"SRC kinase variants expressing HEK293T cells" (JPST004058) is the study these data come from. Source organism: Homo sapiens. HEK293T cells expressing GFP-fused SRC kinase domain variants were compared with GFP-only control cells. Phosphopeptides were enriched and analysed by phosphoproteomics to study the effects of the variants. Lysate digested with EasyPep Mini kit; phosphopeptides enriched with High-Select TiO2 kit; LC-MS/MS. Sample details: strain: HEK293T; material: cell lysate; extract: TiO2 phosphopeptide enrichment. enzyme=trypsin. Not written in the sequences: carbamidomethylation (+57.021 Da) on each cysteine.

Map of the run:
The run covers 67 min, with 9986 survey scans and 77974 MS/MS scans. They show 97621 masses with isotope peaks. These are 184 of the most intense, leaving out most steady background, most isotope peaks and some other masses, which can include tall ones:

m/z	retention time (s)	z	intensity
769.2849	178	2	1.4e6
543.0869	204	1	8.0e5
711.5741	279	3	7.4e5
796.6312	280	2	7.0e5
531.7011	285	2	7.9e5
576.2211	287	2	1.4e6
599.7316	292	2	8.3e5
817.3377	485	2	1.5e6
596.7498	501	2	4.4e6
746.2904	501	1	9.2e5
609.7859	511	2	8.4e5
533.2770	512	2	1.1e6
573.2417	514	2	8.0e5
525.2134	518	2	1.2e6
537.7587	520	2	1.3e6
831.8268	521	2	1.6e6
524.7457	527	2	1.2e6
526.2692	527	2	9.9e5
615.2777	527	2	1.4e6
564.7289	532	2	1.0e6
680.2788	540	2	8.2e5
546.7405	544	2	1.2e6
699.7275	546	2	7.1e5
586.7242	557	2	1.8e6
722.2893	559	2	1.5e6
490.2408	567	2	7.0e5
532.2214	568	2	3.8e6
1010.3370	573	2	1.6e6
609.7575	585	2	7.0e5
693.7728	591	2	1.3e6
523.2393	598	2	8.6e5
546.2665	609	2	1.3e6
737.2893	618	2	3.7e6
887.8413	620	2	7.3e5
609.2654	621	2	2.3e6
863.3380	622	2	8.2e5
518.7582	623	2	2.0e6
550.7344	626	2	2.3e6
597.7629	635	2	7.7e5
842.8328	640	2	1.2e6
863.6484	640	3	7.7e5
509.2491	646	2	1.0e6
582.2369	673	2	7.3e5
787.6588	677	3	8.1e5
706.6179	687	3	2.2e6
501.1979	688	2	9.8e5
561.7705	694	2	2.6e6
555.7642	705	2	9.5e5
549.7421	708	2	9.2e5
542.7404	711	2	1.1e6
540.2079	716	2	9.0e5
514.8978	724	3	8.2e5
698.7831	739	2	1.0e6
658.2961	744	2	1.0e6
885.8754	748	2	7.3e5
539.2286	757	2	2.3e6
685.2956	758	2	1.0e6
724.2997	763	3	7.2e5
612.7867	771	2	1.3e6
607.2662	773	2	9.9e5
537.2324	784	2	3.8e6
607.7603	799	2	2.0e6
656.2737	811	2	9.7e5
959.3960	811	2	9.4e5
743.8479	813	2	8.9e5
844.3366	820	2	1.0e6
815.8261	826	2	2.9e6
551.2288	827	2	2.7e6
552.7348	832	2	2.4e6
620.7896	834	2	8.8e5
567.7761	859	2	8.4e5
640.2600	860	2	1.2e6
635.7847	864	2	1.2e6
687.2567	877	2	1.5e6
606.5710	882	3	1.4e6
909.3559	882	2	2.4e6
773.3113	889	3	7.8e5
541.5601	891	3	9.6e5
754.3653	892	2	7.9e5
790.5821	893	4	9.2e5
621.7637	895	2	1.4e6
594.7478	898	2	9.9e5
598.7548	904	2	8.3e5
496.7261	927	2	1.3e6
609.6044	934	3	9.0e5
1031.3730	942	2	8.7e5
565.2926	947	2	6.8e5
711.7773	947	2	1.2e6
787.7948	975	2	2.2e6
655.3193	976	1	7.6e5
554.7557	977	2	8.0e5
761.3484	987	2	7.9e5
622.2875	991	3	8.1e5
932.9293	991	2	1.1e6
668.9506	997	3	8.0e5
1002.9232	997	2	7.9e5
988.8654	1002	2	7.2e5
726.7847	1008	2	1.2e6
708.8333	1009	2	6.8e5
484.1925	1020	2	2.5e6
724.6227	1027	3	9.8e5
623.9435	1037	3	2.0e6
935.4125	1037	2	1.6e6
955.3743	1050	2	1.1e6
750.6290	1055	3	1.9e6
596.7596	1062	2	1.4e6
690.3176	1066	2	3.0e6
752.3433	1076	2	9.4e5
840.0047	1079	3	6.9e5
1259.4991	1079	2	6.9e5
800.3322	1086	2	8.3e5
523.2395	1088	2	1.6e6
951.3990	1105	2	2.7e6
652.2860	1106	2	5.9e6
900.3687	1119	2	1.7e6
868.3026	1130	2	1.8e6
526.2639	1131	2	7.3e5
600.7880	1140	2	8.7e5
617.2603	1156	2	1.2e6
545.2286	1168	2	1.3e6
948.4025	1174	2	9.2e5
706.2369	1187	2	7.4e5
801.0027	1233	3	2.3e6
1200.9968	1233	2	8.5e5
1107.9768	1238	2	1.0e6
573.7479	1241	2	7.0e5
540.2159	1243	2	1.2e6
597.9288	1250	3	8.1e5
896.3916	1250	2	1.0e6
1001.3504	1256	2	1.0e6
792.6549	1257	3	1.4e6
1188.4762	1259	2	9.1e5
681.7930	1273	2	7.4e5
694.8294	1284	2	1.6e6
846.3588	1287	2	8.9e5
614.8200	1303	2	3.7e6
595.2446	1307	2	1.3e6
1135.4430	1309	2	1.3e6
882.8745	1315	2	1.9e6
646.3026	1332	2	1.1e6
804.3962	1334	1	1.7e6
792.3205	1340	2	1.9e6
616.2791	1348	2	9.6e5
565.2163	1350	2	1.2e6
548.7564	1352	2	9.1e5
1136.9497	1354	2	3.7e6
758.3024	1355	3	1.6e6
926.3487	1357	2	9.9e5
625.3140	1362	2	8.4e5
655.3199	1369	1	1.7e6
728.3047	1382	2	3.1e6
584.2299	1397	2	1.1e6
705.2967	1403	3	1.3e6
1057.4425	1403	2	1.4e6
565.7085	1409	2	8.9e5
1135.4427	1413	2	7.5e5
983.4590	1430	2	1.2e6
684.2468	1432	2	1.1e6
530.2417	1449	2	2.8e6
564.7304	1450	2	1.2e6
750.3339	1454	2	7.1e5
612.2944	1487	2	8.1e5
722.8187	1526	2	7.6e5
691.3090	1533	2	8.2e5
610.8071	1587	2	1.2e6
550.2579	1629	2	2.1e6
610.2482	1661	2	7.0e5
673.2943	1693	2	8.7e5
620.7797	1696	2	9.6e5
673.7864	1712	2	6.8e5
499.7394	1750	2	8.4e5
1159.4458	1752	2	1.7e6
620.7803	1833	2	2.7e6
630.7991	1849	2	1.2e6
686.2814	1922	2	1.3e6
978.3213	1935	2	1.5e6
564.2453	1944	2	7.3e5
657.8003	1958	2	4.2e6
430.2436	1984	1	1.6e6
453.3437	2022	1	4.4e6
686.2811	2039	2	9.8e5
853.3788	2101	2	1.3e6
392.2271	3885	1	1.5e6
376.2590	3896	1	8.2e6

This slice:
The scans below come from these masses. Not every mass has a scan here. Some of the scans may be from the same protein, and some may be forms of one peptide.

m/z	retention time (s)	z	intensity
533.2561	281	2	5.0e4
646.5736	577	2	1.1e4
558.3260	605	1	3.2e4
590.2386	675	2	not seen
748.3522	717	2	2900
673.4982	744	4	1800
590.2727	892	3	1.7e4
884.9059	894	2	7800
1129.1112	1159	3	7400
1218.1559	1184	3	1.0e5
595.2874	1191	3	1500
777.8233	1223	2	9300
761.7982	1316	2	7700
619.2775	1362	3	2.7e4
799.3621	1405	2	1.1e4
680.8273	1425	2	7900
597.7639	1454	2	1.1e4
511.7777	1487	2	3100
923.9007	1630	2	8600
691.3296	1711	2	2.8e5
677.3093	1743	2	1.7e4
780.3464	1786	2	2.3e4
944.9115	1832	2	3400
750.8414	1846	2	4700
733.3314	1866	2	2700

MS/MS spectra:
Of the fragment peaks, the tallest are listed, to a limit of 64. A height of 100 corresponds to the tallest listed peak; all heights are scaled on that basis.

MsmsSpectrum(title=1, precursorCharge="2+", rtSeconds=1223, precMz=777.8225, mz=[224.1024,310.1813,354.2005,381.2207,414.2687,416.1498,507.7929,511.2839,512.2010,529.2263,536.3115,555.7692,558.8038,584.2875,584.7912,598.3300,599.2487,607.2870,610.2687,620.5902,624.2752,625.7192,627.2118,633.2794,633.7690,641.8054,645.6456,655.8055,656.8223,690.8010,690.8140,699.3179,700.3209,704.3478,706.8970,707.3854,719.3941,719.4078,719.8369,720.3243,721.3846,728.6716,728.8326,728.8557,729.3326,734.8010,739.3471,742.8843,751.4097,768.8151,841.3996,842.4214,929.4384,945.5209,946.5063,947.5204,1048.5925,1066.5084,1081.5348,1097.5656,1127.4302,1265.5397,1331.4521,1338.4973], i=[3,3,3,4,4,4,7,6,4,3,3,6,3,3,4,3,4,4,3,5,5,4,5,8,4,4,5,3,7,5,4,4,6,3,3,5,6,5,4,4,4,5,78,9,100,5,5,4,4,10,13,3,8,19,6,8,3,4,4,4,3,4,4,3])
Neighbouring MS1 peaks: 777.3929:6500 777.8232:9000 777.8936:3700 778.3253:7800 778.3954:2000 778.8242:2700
Fragment annotation: 704.3478 y6 | 841.3996 y7 +H | 1265.5397 y11 | 633.2794 y11(2+) | 690.8010 y12(2+) +D | 627.2118 b6 | 555.7692 y10-H3PO4(2+) | 584.2875 y11-H3PO4(2+) | 624.2752 y11-H2O(2+) | 641.8054 y12-H3PO4(2+) | 416.1498 b5-H3PO4 | 529.2263 b6-H3PO4 | 728.8326 p-H3PO4(2+) | 768.8151 p-H2O(2+) | 584.7912 y11-H3PO4(2+) iso1 | 729.3326 p-H3PO4(2+) iso1
Potential peptides: {"SSDGS[+79.9663]LSHEEDLAK": "medium", "SSDGSLS[+79.9663]HEEDLAK": "very low"}
The doubt is over which residue is modified.
Protein: Liprin-alpha-1 (PPFIA1, Q13136)

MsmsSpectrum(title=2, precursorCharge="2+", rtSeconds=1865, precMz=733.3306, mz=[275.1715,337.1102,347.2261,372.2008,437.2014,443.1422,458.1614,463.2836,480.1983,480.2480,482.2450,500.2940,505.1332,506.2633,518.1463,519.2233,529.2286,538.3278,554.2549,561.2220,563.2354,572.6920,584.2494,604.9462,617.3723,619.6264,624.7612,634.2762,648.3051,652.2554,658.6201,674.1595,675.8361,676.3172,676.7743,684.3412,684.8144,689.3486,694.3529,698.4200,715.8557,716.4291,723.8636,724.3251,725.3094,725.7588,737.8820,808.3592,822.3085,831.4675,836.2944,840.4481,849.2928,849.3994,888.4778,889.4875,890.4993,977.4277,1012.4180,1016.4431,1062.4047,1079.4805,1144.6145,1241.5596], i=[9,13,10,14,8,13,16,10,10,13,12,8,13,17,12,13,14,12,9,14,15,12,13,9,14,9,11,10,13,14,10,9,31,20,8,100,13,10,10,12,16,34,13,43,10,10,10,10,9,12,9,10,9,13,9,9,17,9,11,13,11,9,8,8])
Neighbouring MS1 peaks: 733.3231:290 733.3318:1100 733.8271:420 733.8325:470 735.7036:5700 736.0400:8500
Fragment annotation: 347.2261 y3 +SLK | 716.4291 y8 | 831.4675 y9 +D | 888.4778 y10 +G | 1241.5596 y12 +S[+79.9663]W | 849.2928 b7 | 1062.4047 b10 +GVG | 698.4200 y8-H2O | 480.1983 b4-H3PO4 | 652.2554 b6-H3PO4 | 684.3412 p-H3PO4(2+) | 724.3251 p-H2O(2+) | 889.4875 y10 iso1
Potential peptides: {"HSS[+79.9663]WGDVGVGGSLK": "medium", "HS[+79.9663]SWGDVGVGGSLK": "very low"}
The doubt is over which residue is modified.
Protein: Starch-binding domain-containing protein 1 (STBD1, O95210)

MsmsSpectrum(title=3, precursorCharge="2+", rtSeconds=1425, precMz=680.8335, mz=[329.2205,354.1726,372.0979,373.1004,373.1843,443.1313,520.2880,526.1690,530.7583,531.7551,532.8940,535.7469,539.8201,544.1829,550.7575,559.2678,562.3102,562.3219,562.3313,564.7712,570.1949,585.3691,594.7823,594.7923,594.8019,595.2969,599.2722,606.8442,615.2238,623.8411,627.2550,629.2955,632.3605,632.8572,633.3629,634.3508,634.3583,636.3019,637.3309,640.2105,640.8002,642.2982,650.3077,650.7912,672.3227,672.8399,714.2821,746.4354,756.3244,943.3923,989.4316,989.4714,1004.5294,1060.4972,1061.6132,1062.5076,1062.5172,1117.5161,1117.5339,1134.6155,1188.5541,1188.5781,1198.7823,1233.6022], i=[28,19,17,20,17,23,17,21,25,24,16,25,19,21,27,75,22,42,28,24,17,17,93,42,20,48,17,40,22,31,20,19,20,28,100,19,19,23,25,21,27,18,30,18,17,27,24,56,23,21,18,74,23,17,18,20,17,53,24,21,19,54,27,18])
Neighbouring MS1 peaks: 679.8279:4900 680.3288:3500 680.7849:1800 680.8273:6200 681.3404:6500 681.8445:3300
Fragment annotation: 562.3219 y5 | 633.3629 y6 +A | 746.4354 y7 +I | 989.4714 y8 +Y[+79.9663] | 1060.4972 y9 +A | 530.7583 y9(2+) | 1117.5339 y10 +G | 559.2678 y10(2+) | 1188.5541 y11 +A | 594.7823 y11(2+) | 615.2238 b6 | 329.2205 y3-H2O | 550.7575 y10-NH3(2+) | 636.3019 y12-H2O(2+) | 354.1726 b5-H2O | 672.3227 p-NH3(2+) | 372.0979 int(GAY[+79.9663]) | 443.1313 int(AGAY[+79.9663])
Potential peptides: {"ATAGAY[+79.9663]IASQTVK": "high"}
Protein: Proteasome subunit beta type-5 (PSMB5, P28074)

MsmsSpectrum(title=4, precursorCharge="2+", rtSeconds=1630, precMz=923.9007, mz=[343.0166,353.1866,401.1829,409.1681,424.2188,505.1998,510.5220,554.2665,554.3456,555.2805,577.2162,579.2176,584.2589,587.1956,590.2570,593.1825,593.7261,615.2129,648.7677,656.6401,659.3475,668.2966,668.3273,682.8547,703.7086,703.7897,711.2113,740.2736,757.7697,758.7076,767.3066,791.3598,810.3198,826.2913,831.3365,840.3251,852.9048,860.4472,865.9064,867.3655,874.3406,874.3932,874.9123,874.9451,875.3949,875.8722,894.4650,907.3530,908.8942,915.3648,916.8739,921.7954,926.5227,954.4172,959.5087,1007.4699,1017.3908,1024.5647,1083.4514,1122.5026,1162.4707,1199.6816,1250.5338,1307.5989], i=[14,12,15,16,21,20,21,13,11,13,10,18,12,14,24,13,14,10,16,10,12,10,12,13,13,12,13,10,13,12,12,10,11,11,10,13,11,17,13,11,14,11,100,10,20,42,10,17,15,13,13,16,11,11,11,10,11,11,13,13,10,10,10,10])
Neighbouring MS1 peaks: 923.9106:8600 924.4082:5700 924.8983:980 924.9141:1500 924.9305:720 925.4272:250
Fragment annotation: 840.3251 y7 | 590.2570 y10(2+) +PEL | 353.1866 b3 +[-17.0265]-QQI | 424.2188 b4 +A | 668.2966 b6 +ED | 1007.4699 b9 +PEL | 1162.4707 y10-NH3 | 874.9123 p-H3PO4(2+)
Potential peptides: {"[-17.0265]-QQIAEDPELTHS[+79.9663]SSNK": "very low", "[-17.0265]-QQIAEDPELTHSS[+79.9663]SNK": "very low", "[-17.0265]-QQIAEDPELTHSSS[+79.9663]NK": "very low", "[-17.0265]-QQIAEDPELT[+79.9663]HSSSNK": "very low"}
The doubt is over which residue is modified.
Protein: Ras-related protein Rab-23 (RAB23, Q9ULC3)

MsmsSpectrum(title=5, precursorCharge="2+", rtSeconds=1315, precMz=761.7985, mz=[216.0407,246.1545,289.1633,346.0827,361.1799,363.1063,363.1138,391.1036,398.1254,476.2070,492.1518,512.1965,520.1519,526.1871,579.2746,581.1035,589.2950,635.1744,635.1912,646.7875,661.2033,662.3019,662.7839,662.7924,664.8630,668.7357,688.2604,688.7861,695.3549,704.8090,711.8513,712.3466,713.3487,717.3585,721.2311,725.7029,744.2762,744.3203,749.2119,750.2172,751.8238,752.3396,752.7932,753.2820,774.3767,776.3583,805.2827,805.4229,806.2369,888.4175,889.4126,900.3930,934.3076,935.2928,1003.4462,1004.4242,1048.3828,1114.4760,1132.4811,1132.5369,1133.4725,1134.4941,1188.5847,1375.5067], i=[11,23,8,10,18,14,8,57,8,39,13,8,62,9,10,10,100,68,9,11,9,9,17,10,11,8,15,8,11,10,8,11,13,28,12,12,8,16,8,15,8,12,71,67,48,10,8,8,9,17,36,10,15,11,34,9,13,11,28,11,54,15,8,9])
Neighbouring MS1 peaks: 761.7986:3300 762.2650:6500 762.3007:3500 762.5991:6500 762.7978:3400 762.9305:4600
Fragment annotation: 246.1545 y2 +AR | 361.1799 y3 +D | 476.2070 y4 +D | 589.2950 y5 +L | 717.3585 y6 +Q | 774.3767 y7 +G | 888.4175 y8 +N | 1003.4462 y9 +D | 1132.4811 y10 +E | 1375.5067 y11 +Y[+79.9663] | 688.2604 y11(2+) | 391.1036 b2 +FY[+79.9663] | 520.1519 b3 +E | 635.1744 b4 +D | 749.2119 b5 +N | 806.2369 b6 +G | 934.3076 b7 +Q | 1114.4760 y10-H2O | 363.1138 a2 | 492.1518 a3 | 752.7932 p-H2O(2+) | 753.2820 p-NH3(2+) | 216.0407 imm Y(ph)
Potential peptides: {"FY[+79.9663]EDNGQLDDAR": "high"}
Protein: Pre-mRNA-splicing factor SYF1 (XAB2, Q9HCS7)

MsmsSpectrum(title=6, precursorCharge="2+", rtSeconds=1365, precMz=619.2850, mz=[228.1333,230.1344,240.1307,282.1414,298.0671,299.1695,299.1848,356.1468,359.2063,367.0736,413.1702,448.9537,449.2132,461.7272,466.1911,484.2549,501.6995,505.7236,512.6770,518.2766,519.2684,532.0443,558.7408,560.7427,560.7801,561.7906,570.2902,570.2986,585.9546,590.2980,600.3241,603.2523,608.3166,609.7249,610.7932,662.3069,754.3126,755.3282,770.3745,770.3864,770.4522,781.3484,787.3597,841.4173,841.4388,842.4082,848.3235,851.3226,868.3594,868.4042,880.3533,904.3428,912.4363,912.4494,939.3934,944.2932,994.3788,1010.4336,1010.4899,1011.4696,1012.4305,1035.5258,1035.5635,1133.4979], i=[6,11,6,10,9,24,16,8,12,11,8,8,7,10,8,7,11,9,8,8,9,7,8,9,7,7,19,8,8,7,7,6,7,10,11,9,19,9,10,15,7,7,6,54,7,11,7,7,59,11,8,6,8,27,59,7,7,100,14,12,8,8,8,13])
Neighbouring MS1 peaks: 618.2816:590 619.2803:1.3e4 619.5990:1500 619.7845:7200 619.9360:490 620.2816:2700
Fragment annotation: 359.2063 y3 +PSR | 754.3126 y6 +DLS[+79.9663] | 868.3594 y7 +N | 939.3934 y8 +A | 1010.4336 y9 +A | 505.7236 y9(2+) | 228.1333 b2 +NL | 299.1695 b3 +A | 484.2549 b5 +AN | 770.3745 y7-H3PO4 | 851.3226 y7-NH3 | 841.4173 y8-H3PO4 | 912.4494 y9-H3PO4 | 282.1414 b3-NH3 | 570.2902 p-H3PO4(2+)
Potential peptides: {"NLAANDLS[+79.9663]PSR": "high"}
Protein: 5-cytosine rRNA methyltransferase NSUN4 (NSUN4, Q96CB9)

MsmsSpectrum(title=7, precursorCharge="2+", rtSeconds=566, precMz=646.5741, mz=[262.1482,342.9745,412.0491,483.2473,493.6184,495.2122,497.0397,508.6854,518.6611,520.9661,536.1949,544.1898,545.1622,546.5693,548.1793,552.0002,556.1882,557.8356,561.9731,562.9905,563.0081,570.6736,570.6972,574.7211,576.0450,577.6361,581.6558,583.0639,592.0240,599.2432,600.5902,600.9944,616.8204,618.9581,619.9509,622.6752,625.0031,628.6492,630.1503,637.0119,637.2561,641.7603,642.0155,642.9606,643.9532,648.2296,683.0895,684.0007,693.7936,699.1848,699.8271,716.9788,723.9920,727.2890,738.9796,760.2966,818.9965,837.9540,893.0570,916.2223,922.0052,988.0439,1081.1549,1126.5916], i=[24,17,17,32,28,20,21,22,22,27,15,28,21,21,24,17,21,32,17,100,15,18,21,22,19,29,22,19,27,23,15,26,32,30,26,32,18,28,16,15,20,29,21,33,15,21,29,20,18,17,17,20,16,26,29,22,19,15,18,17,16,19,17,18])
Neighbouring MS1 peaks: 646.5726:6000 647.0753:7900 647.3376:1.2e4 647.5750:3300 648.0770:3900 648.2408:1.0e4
Fragment annotation: no ion series assigned
Potential peptides: not identified

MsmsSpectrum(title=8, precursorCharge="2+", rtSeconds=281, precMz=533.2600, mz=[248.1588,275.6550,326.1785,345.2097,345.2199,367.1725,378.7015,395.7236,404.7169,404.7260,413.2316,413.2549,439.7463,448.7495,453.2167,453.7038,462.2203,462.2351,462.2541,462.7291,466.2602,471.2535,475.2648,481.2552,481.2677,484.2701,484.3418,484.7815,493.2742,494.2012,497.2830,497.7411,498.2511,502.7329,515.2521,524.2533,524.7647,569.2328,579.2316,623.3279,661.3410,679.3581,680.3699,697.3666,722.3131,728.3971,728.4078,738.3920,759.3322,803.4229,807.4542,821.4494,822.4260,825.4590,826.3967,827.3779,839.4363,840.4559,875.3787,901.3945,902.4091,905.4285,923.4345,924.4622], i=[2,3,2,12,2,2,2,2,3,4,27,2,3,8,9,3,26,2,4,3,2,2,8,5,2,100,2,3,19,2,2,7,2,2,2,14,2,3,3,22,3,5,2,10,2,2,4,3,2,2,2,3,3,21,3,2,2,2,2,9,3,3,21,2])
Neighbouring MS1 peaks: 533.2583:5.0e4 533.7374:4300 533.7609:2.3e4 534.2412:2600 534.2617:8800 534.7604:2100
Fragment annotation: 248.1588 y2 +TK | 345.2097 y3 +P | 569.2328 y5 +GS[+79.9663] | 923.4345 y8 +PTR | 462.2203 y8(2+) | 497.7411 y9(2+) +A | 497.2830 b5 | 494.2012 y4-H2O | 471.2535 y5-H3PO4 | 728.4078 y7-H3PO4 | 825.4590 y8-H3PO4 | 905.4285 y8-H2O | 413.2316 y8-H3PO4(2+) | 453.2167 y8-H2O(2+) | 453.7038 y8-NH3(2+) | 448.7495 y9-H3PO4(2+) | 623.3279 b7-H3PO4 | 901.3945 b9-H2O | 484.2701 p-H3PO4(2+) | 524.2533 p-H2O(2+) | 579.2316 int(PTRGS[+79.9663])
Potential peptides: {"AAPTRGS[+79.9663]PTK": "high"}
Protein: ZZ-type zinc finger-containing protein 3 (ZZZ3, Q8IYH5)

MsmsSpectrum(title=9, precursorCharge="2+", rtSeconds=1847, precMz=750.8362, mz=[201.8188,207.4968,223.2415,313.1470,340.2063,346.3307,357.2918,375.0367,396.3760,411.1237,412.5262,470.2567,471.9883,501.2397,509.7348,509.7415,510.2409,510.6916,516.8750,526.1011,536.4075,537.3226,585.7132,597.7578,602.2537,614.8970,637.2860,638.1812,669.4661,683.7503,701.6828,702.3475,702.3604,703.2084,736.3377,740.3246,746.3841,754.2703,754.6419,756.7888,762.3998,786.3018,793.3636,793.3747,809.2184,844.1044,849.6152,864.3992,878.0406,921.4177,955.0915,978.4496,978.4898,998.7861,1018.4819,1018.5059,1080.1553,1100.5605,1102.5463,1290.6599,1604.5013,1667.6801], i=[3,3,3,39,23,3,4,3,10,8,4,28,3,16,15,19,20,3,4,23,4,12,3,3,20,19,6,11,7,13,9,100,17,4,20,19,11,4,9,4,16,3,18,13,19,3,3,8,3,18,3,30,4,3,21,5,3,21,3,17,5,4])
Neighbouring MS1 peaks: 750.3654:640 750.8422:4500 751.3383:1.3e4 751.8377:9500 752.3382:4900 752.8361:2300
Fragment annotation: 736.3377 y6 | 793.3636 y7 +G | 864.3992 y8 +A | 921.4177 y9 +G | 1018.4819 y10 +P | 509.7415 y10(2+) | 637.2860 b6 | 537.3226 y5-H3PO4 | 510.2409 y10(2+) iso1
Potential peptides: {"[-17.0265]-QLEEPGAGTPS[+79.9663]PVR": "medium", "[-17.0265]-QLEEPGAGT[+79.9663]PSPVR": "very low"}
The doubt is over which residue is modified.
Protein: Isoform 2 of 28S rRNA (cytosine-C(5))-methyltransferase (NSUN5, Q96P11-2) (or a close relative)

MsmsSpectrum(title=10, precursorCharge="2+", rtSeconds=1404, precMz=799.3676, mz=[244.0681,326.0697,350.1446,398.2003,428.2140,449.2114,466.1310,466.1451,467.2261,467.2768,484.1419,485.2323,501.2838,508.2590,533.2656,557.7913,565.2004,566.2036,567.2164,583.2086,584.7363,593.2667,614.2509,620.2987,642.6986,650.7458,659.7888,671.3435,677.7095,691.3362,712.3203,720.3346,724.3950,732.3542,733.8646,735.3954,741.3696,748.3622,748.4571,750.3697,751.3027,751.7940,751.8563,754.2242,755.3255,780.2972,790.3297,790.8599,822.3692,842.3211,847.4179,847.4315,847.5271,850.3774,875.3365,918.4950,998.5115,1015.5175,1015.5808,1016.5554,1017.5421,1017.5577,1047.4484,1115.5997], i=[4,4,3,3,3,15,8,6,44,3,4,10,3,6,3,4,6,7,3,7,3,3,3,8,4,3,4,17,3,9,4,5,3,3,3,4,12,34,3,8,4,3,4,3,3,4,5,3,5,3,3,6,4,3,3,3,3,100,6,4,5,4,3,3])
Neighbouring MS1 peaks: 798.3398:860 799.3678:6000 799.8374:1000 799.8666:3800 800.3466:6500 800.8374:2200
Fragment annotation: 533.2656 y5 | 620.2987 y6 +S | 691.3362 y7 +A | 748.3622 y8 +G | 847.4315 y9 +V | 1015.5175 y11 +PA | 508.2590 y11(2+) | 557.7913 y12(2+) +V | 720.3346 y15(2+) +S[+79.9663]AS | 326.0697 b3 +ASS[+79.9663] | 484.1419 b5 +AS | 583.2086 b6 +V | 751.3027 b8 +PA | 850.3774 b9 +V | 671.3435 y15-H3PO4(2+) | 755.3255 y16-NH3(2+) | 466.1310 b5-H2O | 485.2323 b6-H3PO4 | 565.2004 b6-H2O | 1047.4484 b12-H2O | 822.3692 a9 | 750.3697 p-H3PO4(2+) | 790.8599 p-NH3(2+)
Potential peptides: {"ASS[+79.9663]ASVPAVGASAEGTR": "medium", "ASSAS[+79.9663]VPAVGASAEGTR": "very low"}
The doubt is over which residue is modified.
Protein: Pantothenate kinase 2, mitochondrial (PANK2, Q9BZ23)

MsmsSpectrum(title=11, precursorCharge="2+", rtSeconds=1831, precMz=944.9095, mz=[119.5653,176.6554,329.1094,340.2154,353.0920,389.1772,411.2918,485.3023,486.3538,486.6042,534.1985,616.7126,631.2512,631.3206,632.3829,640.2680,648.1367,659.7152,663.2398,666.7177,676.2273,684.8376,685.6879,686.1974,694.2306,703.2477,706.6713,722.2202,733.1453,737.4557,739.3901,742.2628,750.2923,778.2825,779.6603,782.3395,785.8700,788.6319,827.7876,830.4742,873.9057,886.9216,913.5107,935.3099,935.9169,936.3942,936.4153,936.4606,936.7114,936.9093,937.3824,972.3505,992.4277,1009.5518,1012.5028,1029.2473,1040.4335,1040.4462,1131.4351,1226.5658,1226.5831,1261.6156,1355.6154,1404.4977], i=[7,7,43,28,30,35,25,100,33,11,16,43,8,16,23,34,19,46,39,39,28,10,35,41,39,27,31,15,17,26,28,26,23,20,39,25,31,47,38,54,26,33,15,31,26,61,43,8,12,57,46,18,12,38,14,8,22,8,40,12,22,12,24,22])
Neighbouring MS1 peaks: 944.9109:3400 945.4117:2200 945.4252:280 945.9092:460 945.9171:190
Fragment annotation: 485.3023 y4 | 632.3829 y5 +F | 830.4742 y7 +PT | 1226.5831 y11 | 1355.6154 y12 +E | 785.8700 y14(2+) +SQ | 534.1985 b5 | 663.2398 b6 +E | 1404.4977 b13 | 913.5107 y8-H3PO4 | 703.2477 b7-NH3 | 935.9169 p-H2O(2+) | 936.3942 p-NH3(2+) | 936.4153 p-H2O(2+) iso1 | 936.9093 p-H2O(2+) iso2
Potential peptides: {"GCTSQEGGTT[+79.9663]PTFPIQK": "fairly high"}
Protein: Probable ATP-dependent RNA helicase DHX40 (DHX40, Q8IX18)

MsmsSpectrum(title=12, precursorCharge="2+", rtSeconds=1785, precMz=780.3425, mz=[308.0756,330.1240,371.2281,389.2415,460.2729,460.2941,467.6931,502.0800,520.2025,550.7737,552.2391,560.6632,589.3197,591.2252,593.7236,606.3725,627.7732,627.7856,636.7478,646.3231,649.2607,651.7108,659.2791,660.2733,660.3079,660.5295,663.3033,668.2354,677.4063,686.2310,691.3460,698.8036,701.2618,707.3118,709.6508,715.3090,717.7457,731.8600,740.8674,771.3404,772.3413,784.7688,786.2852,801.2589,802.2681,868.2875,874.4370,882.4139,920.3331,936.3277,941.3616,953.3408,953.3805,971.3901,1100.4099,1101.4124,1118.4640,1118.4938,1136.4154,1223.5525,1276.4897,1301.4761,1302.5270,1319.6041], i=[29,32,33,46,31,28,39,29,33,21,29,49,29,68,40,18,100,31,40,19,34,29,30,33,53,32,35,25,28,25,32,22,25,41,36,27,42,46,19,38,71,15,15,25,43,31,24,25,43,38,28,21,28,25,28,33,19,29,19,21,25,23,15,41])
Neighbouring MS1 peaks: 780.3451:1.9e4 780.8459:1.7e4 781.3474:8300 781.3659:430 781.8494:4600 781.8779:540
Fragment annotation: 389.2415 y3 +ELK | 460.2729 y4 +A | 589.3197 y5 +E | 874.4370 y8 +DAV | 627.7732 y10(2+) +HY[+79.9663] | 663.3033 y11(2+) +A | 686.2310 b5 | 801.2589 b6 +D | 1100.4099 b9 +AVE | 371.2281 y3-H2O | 953.3408 b8-H2O | 771.3404 p-H2O(2+) | 1101.4124 b9 iso1
Potential peptides: {"FSAHY[+79.9663]DAVEAELK": "high"}
Protein: Protein FAM50A (FAM50A, Q14320) (or a close relative)

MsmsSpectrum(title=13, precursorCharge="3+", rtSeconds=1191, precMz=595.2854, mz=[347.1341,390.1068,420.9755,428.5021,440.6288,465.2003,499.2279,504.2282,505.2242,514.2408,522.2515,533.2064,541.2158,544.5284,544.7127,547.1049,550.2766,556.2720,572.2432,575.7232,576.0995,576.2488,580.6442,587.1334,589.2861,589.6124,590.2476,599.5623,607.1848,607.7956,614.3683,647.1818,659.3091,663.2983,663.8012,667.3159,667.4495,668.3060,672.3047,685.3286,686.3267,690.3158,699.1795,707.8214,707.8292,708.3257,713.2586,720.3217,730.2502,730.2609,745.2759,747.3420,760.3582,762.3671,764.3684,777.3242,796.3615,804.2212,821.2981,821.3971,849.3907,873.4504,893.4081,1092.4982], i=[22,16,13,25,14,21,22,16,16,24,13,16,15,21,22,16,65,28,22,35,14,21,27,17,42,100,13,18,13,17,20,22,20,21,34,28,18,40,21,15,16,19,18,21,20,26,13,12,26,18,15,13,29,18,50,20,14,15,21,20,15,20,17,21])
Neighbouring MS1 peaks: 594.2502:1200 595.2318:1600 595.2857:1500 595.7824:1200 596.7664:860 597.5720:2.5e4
Fragment annotation: 522.2515 y5 | 659.3091 y6 +H | 760.3582 y7 +T | 873.4504 y8 +L | 550.2766 y10(2+) +PE | 607.7956 y11(2+) +D | 672.3047 y12(2+) +E | 707.8292 y13(2+) +A | 764.3684 y14(2+) +I | 685.3286 b6 | 762.3671 b14(2+) | 505.2242 y5-NH3 | 663.2983 y12-H2O(2+) | 663.8012 y12-NH3(2+) | 667.3159 b6-H2O | 893.4081 b8-H2O | 589.2861 p-H2O(3+) | 589.6124 p-NH3(3+) | 708.3257 y13(2+) iso1
Potential peptides: {"QQIAEDPELTHSSSNK": "high"}
Protein: Ras-related protein Rab-23 (RAB23, Q9ULC3)

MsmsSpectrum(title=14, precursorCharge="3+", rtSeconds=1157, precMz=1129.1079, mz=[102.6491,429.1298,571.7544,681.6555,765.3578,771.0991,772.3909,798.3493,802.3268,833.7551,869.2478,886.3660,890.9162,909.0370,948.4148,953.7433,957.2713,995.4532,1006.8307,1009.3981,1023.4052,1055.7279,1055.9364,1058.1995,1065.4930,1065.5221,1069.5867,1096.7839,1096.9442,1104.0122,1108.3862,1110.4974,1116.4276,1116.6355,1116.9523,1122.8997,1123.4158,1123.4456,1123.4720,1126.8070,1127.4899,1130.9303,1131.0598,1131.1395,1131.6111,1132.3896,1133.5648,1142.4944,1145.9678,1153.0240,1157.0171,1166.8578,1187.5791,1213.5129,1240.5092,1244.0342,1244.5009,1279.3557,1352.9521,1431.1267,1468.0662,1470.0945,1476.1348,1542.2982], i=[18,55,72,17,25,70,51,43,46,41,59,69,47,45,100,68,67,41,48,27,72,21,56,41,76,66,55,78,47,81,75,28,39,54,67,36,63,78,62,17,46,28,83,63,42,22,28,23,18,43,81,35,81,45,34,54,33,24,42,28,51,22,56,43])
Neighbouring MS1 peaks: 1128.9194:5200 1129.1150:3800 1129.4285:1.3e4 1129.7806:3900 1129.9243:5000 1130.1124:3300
Fragment annotation: 1142.4944 y9 | 571.7544 y9(2+) | 1213.5129 y10 +A | 890.9162 y15(2+) | 948.4148 y16(2+) +D | 1157.0171 y21(2+) | 1244.0342 y23(2+) +SS | 1470.0945 y27(2+) | 802.3268 y6-NH3 | 429.1298 b4-H2O | 1468.0662 b28-H2O(2+) | 1123.4456 p-NH3(3+)
Potential peptides: {"SDDES[+79.9663]PSTSSGSSDADQRDPAAPEPEEQEER": "very low", "S[+79.9663]DDESPSTSSGSSDADQRDPAAPEPEEQEER": "very low", "SDDESPS[+79.9663]TSSGSSDADQRDPAAPEPEEQEER": "very low"}
The doubt is over which residue is modified.
Protein: Ubiquitin-conjugating enzyme E2 E3 (UBE2E3, Q969T4), if the peptide is right

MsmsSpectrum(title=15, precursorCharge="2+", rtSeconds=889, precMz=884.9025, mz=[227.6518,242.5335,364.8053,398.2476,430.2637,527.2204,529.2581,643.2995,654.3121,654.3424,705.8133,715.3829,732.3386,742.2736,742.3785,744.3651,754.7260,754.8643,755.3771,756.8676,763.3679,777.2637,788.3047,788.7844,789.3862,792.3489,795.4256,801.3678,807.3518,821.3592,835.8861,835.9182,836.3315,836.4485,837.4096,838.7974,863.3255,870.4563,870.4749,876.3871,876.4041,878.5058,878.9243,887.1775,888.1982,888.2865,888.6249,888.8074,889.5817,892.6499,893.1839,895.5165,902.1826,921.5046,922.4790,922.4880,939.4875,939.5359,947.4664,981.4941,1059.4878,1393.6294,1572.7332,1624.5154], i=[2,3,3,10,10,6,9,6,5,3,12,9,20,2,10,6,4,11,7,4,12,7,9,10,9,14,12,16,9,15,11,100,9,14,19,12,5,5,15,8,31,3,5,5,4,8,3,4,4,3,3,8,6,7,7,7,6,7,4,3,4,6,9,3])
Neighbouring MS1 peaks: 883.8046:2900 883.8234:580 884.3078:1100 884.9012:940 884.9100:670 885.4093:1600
Fragment annotation: 732.3386 y6 | 792.3489 y13(2+) | 529.2581 b5 | 643.2995 b6 +N | 742.3785 b7 +V | 870.4749 b8 +K | 801.3678 y7-H3PO4 | 939.4875 b9-H3PO4 | 835.9182 p-H3PO4(2+) | 876.3871 p-NH3(2+)
Potential peptides: {"KGDIDNVKS[+79.9663]PEETEK": "fairly high"}
Protein: Nucleosome-remodeling factor subunit BPTF (BPTF, Q12830)

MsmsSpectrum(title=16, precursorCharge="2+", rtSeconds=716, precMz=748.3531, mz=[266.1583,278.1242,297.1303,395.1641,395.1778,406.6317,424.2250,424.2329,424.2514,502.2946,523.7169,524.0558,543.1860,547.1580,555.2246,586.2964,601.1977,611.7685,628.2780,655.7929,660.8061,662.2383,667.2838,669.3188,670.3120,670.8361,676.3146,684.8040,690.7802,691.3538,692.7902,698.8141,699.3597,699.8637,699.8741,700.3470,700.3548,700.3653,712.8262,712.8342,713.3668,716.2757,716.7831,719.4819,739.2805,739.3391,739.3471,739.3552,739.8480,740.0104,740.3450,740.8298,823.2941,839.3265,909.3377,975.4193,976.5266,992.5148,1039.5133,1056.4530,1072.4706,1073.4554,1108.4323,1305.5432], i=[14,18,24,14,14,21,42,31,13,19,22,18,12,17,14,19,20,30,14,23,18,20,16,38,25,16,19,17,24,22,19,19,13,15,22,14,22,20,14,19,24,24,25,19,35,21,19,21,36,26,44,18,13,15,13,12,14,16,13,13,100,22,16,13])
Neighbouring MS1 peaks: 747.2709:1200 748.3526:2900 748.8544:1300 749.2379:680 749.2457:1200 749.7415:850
Fragment annotation: 502.2946 y4 | 975.4193 y7 +TY[+79.9663]E | 1072.4706 y8 +P | 669.3188 y10(2+) +HK | 712.8342 y11(2+) +S | 424.2329 b4 | 1108.4323 b9 | 660.8061 y10-NH3(2+) | 278.1242 b3-H2O | 699.3597 p-H3PO4(2+) | 739.3471 p-H2O(2+) | 739.8480 p-NH3(2+) | 699.8637 p-H3PO4(2+) iso1 | 740.3450 p-NH3(2+) iso1
Potential peptides: {"ASHKPTY[+79.9663]ENLQK": "high"}
Protein: ADP-ribose glycohydrolase OARD1 (OARD1, Q9Y530)

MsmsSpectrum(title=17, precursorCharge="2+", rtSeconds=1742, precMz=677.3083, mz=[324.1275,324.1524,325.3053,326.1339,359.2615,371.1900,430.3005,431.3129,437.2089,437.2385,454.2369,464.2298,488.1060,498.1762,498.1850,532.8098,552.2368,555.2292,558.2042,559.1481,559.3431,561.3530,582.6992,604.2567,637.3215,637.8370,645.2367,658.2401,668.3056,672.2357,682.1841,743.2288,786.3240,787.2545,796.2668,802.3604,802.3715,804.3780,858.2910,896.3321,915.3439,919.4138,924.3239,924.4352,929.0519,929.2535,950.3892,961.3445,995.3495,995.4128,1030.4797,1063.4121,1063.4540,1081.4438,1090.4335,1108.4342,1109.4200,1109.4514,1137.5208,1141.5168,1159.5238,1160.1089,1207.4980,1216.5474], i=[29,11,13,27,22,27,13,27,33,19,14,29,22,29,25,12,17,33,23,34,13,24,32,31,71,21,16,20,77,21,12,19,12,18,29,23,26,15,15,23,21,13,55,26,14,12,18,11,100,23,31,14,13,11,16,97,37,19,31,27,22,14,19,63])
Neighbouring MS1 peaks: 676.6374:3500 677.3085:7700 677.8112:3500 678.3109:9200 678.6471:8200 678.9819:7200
Fragment annotation: 359.2615 y3 +IVK | 430.3005 y4 +A | 559.3431 y5 +E | 802.3715 y6 +Y[+79.9663] | 1030.4797 y8 +ID | 1159.5238 y9 +E | 1216.5474 y10 +G | 324.1275 b3 +HGE | 437.2089 b4 +I | 552.2368 b5 +D | 924.3239 b7 +Y[+79.9663]E | 995.3495 b8 +A | 498.1762 b8(2+) | 1108.4342 b9 +I | 1207.4980 b10 +V | 604.2567 b10(2+) | 1141.5168 y9-H2O | 1090.4335 b9-H2O | 668.3056 p-H2O(2+) | 488.1060 int(DY[+79.9663]E)
Potential peptides: {"HGEIDY[+79.9663]EAIVK": "high"}
Protein: 26S proteasome regulatory subunit 10B (PSMC6, P62333)

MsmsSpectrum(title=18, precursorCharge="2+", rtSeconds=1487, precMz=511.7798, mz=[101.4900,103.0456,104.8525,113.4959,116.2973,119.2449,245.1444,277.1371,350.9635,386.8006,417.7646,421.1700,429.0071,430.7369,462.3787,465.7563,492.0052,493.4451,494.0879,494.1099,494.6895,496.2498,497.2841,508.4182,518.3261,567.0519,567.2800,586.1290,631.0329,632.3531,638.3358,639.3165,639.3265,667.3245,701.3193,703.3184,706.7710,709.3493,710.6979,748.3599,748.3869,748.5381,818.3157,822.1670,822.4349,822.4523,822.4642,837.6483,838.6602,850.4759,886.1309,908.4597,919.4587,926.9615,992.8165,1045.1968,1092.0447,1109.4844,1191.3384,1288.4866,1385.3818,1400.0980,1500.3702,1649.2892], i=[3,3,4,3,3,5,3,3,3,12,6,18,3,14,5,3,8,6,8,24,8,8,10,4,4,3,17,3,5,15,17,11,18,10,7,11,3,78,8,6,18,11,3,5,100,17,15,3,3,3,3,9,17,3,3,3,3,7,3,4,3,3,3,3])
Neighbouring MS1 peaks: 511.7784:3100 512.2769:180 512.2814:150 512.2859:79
Fragment annotation: 496.2498 y4 | 567.2800 y5 +A | 709.3493 y7 +AA | 822.4349 y8 +L | 421.1700 int(AYGE)
Potential peptides: {"TVLAAAYGEK": "very low"}
Protein: HEAT repeat-containing protein 1 (HEATR1, Q9H583), if the peptide is right

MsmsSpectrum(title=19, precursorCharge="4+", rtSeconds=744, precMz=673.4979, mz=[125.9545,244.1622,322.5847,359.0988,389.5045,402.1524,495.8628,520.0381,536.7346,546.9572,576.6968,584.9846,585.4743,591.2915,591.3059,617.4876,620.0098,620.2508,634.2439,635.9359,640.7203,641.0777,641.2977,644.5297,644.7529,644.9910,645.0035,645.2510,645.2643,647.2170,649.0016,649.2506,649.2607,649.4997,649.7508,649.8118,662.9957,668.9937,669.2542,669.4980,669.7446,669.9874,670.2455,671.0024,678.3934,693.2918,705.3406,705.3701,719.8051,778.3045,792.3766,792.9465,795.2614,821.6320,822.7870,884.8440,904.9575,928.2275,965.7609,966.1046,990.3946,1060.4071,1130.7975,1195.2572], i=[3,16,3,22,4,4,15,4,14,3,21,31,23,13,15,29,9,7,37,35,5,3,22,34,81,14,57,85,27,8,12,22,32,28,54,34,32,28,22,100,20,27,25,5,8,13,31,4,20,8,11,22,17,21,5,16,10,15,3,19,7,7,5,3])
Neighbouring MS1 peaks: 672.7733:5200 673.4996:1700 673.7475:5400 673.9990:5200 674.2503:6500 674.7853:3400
Fragment annotation: no ion series assigned
Potential peptides: no confident match

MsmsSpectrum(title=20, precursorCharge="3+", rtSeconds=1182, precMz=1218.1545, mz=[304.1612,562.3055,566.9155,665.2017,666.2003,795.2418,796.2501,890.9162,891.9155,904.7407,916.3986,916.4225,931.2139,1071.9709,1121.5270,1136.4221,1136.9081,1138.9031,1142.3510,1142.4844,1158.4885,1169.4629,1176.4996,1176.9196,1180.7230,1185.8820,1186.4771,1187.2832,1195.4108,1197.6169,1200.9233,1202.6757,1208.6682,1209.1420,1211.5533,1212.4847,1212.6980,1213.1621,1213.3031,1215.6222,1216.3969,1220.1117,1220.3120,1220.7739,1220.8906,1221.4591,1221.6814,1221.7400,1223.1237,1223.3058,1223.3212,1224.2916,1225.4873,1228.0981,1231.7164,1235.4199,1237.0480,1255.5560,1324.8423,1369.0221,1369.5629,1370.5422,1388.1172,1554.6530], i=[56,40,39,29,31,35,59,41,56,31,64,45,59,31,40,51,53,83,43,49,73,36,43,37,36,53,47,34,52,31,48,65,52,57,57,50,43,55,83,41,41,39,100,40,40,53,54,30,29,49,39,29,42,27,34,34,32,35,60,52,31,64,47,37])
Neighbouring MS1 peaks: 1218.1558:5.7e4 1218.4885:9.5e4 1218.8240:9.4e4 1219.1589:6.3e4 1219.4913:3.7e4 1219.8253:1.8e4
Fragment annotation: 304.1612 y2 +ER | 916.3986 y7 | 1142.4844 y9 +PE | 890.9162 y15(2+) | 665.2017 b5 | 1136.4221 b21(2+) | 1369.0221 b26(2+) | 1235.4199 b11-H2O | 1212.4847 p-NH3(3+)
Potential peptides: {"[-17.0265]-QRS[+79.9663]DDESPSTSSGSSDADQRDPAAPEPEEQEER": "low"}
Protein: Ubiquitin-conjugating enzyme E2 E3 (UBE2E3, Q969T4), if the peptide is right

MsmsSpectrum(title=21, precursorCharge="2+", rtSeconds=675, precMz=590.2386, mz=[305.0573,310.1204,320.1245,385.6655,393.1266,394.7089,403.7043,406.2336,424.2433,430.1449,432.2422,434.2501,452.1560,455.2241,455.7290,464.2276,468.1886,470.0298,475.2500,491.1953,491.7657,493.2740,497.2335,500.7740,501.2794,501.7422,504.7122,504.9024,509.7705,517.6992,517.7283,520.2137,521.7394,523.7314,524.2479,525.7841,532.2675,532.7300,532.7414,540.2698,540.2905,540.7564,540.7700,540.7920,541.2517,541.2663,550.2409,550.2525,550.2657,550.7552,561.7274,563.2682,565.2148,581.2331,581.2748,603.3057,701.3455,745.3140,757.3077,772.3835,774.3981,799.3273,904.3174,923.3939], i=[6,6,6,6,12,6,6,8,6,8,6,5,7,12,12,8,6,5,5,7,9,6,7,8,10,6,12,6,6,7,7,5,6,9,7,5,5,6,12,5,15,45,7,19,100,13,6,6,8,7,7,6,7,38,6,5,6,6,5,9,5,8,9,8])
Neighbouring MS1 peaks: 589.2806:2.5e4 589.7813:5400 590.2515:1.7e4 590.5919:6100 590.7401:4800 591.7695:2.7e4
Fragment annotation: 799.3273 y6 | 561.7274 y9(2+) +DHA | 310.1204 b3 +GDH | 904.3174 b8 | 701.3455 y6-H3PO4 | 772.3835 y7-H3PO4 | 455.2241 y8-H3PO4(2+) | 563.2682 b6-H3PO4 | 468.1886 b9-H3PO4(2+) | 541.2517 p-H3PO4(2+) | 581.2331 p-H2O(2+) | 455.7290 y8-H3PO4(2+) iso1
Potential peptides: {"GDHAS[+79.9663]LENEK": "fairly high"}
Protein: Raftlin (RFTN1, Q14699)

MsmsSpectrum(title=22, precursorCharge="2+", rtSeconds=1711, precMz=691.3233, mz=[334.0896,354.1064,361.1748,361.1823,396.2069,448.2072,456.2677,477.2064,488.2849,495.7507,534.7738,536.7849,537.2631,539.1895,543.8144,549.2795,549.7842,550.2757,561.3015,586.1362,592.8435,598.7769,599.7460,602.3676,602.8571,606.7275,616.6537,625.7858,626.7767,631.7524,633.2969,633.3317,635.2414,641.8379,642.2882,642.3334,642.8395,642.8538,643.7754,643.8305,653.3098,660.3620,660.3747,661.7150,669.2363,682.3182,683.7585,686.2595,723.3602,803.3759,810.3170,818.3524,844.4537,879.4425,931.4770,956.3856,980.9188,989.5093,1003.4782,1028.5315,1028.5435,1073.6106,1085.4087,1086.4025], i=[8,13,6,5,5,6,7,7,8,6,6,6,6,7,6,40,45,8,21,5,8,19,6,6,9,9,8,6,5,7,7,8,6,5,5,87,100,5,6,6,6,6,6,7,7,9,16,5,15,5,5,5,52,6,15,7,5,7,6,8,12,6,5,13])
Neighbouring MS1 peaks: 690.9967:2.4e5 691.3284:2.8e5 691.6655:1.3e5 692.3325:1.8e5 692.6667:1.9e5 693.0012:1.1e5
Fragment annotation: 361.1823 y3 +EGR | 448.2072 y4 +S | 561.3015 y5 +L | 660.3620 y6 +V | 844.4537 y8 +PS | 931.4770 y9 +S | 1028.5315 y10 +P | 354.1064 b3 +SVS[+79.9663] | 635.2414 b6 +PSP | 549.2795 y11-H3PO4(2+) | 537.2631 b6-H3PO4 | 723.3602 b8-H3PO4 | 642.3334 p-H3PO4(2+) | 682.3182 p-H2O(2+) | 549.7842 y11-H3PO4(2+) iso1 | 642.8395 p-H3PO4(2+) iso1
Potential peptides: {"SVS[+79.9663]PSPSVLSEGR": "fairly high"}
Protein: Calcium-dependent secretion activator 2 (CADPS2, Q86UW7)

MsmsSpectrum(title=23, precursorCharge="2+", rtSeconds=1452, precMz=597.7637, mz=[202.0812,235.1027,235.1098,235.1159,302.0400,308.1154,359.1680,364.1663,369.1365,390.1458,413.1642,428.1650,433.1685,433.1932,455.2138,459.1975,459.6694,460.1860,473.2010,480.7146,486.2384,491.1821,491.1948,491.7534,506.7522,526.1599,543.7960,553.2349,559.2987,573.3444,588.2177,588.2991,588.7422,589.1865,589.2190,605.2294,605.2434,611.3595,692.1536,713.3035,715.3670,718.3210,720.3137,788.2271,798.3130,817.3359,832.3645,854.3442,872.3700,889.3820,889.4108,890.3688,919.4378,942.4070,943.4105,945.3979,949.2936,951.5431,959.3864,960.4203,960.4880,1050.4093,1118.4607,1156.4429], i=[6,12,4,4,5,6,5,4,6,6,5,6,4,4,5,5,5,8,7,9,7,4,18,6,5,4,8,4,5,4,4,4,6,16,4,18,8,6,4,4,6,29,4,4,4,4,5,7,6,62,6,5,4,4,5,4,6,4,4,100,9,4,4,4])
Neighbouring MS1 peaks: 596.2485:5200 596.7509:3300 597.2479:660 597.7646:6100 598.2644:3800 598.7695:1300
Fragment annotation: 390.1458 y2 +Y[+79.9663]K | 491.1948 y3 +T | 605.2294 y4 +N | 718.3210 y5 +L | 832.3645 y6 +N | 889.3820 y7 +G | 960.4203 y8 +A | 480.7146 y8(2+) | 235.1098 b2 +SF | 588.2177 y4-NH3 | 872.3700 y7-NH3 | 942.4070 y8-H2O | 943.4105 y8-NH3 | 459.1975 b5-H2O | 460.1860 b5-NH3
Potential peptides: {"SFAGNLNTY[+79.9663]K": "high"}
Protein: ATP-dependent 6-phosphofructokinase, platelet type (PFKP, Q01813)

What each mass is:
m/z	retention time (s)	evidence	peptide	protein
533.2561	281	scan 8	AAPTRGS[+79.9663]PTK	ZZZ3
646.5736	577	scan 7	not assigned	-
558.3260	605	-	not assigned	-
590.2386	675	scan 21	GDHAS[+79.9663]LENEK	RFTN1
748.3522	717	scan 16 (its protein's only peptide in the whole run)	ASHKPTY[+79.9663]ENLQK	OARD1 (rests on one peptide)
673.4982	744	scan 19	not assigned	-
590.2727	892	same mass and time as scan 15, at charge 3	KGDIDNVKS[+79.9663]PEETEK	BPTF
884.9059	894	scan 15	KGDIDNVKS[+79.9663]PEETEK	BPTF
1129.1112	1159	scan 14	SDDES[+79.9663]PSTSSGSSDADQRDPAAPEPEEQEER (only a guess)	UBE2E3, if the peptide is right
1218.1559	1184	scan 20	[-17.0265]-QRS[+79.9663]DDESPSTSSGSSDADQRDPAAPEPEEQEER (uncertain)	UBE2E3, if the peptide is right
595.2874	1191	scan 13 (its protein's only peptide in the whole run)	QQIAEDPELTHSSSNK	RAB23 (rests on one peptide)
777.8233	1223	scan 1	SSDGS[+79.9663]LSHEEDLAK (site uncertain)	PPFIA1
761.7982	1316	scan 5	FY[+79.9663]EDNGQLDDAR	XAB2
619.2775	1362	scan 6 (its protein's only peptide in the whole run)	NLAANDLS[+79.9663]PSR	NSUN4 (rests on one peptide)
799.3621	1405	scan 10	ASS[+79.9663]ASVPAVGASAEGTR (site uncertain)	PANK2
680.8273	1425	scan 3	ATAGAY[+79.9663]IASQTVK	PSMB5
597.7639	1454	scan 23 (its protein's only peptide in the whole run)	SFAGNLNTY[+79.9663]K	PFKP (rests on one peptide)
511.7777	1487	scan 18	TVLAAAYGEK (only a guess)	HEATR1, if the peptide is right
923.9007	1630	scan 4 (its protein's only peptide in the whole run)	[-17.0265]-QQIAEDPELTHS[+79.9663]SSNK (site uncertain)	RAB23 (rests on one peptide)
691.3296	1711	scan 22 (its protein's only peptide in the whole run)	SVS[+79.9663]PSPSVLSEGR	CADPS2 (rests on one peptide)
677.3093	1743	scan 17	HGEIDY[+79.9663]EAIVK	PSMC6
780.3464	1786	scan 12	FSAHY[+79.9663]DAVEAELK	FAM50A (or a close relative)
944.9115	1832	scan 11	GCTSQEGGTT[+79.9663]PTFPIQK	DHX40
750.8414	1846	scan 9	[-17.0265]-QLEEPGAGTPS[+79.9663]PVR (site uncertain)	NSUN5 (or a close relative)
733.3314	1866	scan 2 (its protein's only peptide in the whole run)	HSS[+79.9663]WGDVGVGGSLK (site uncertain)	STBD1 (rests on one peptide)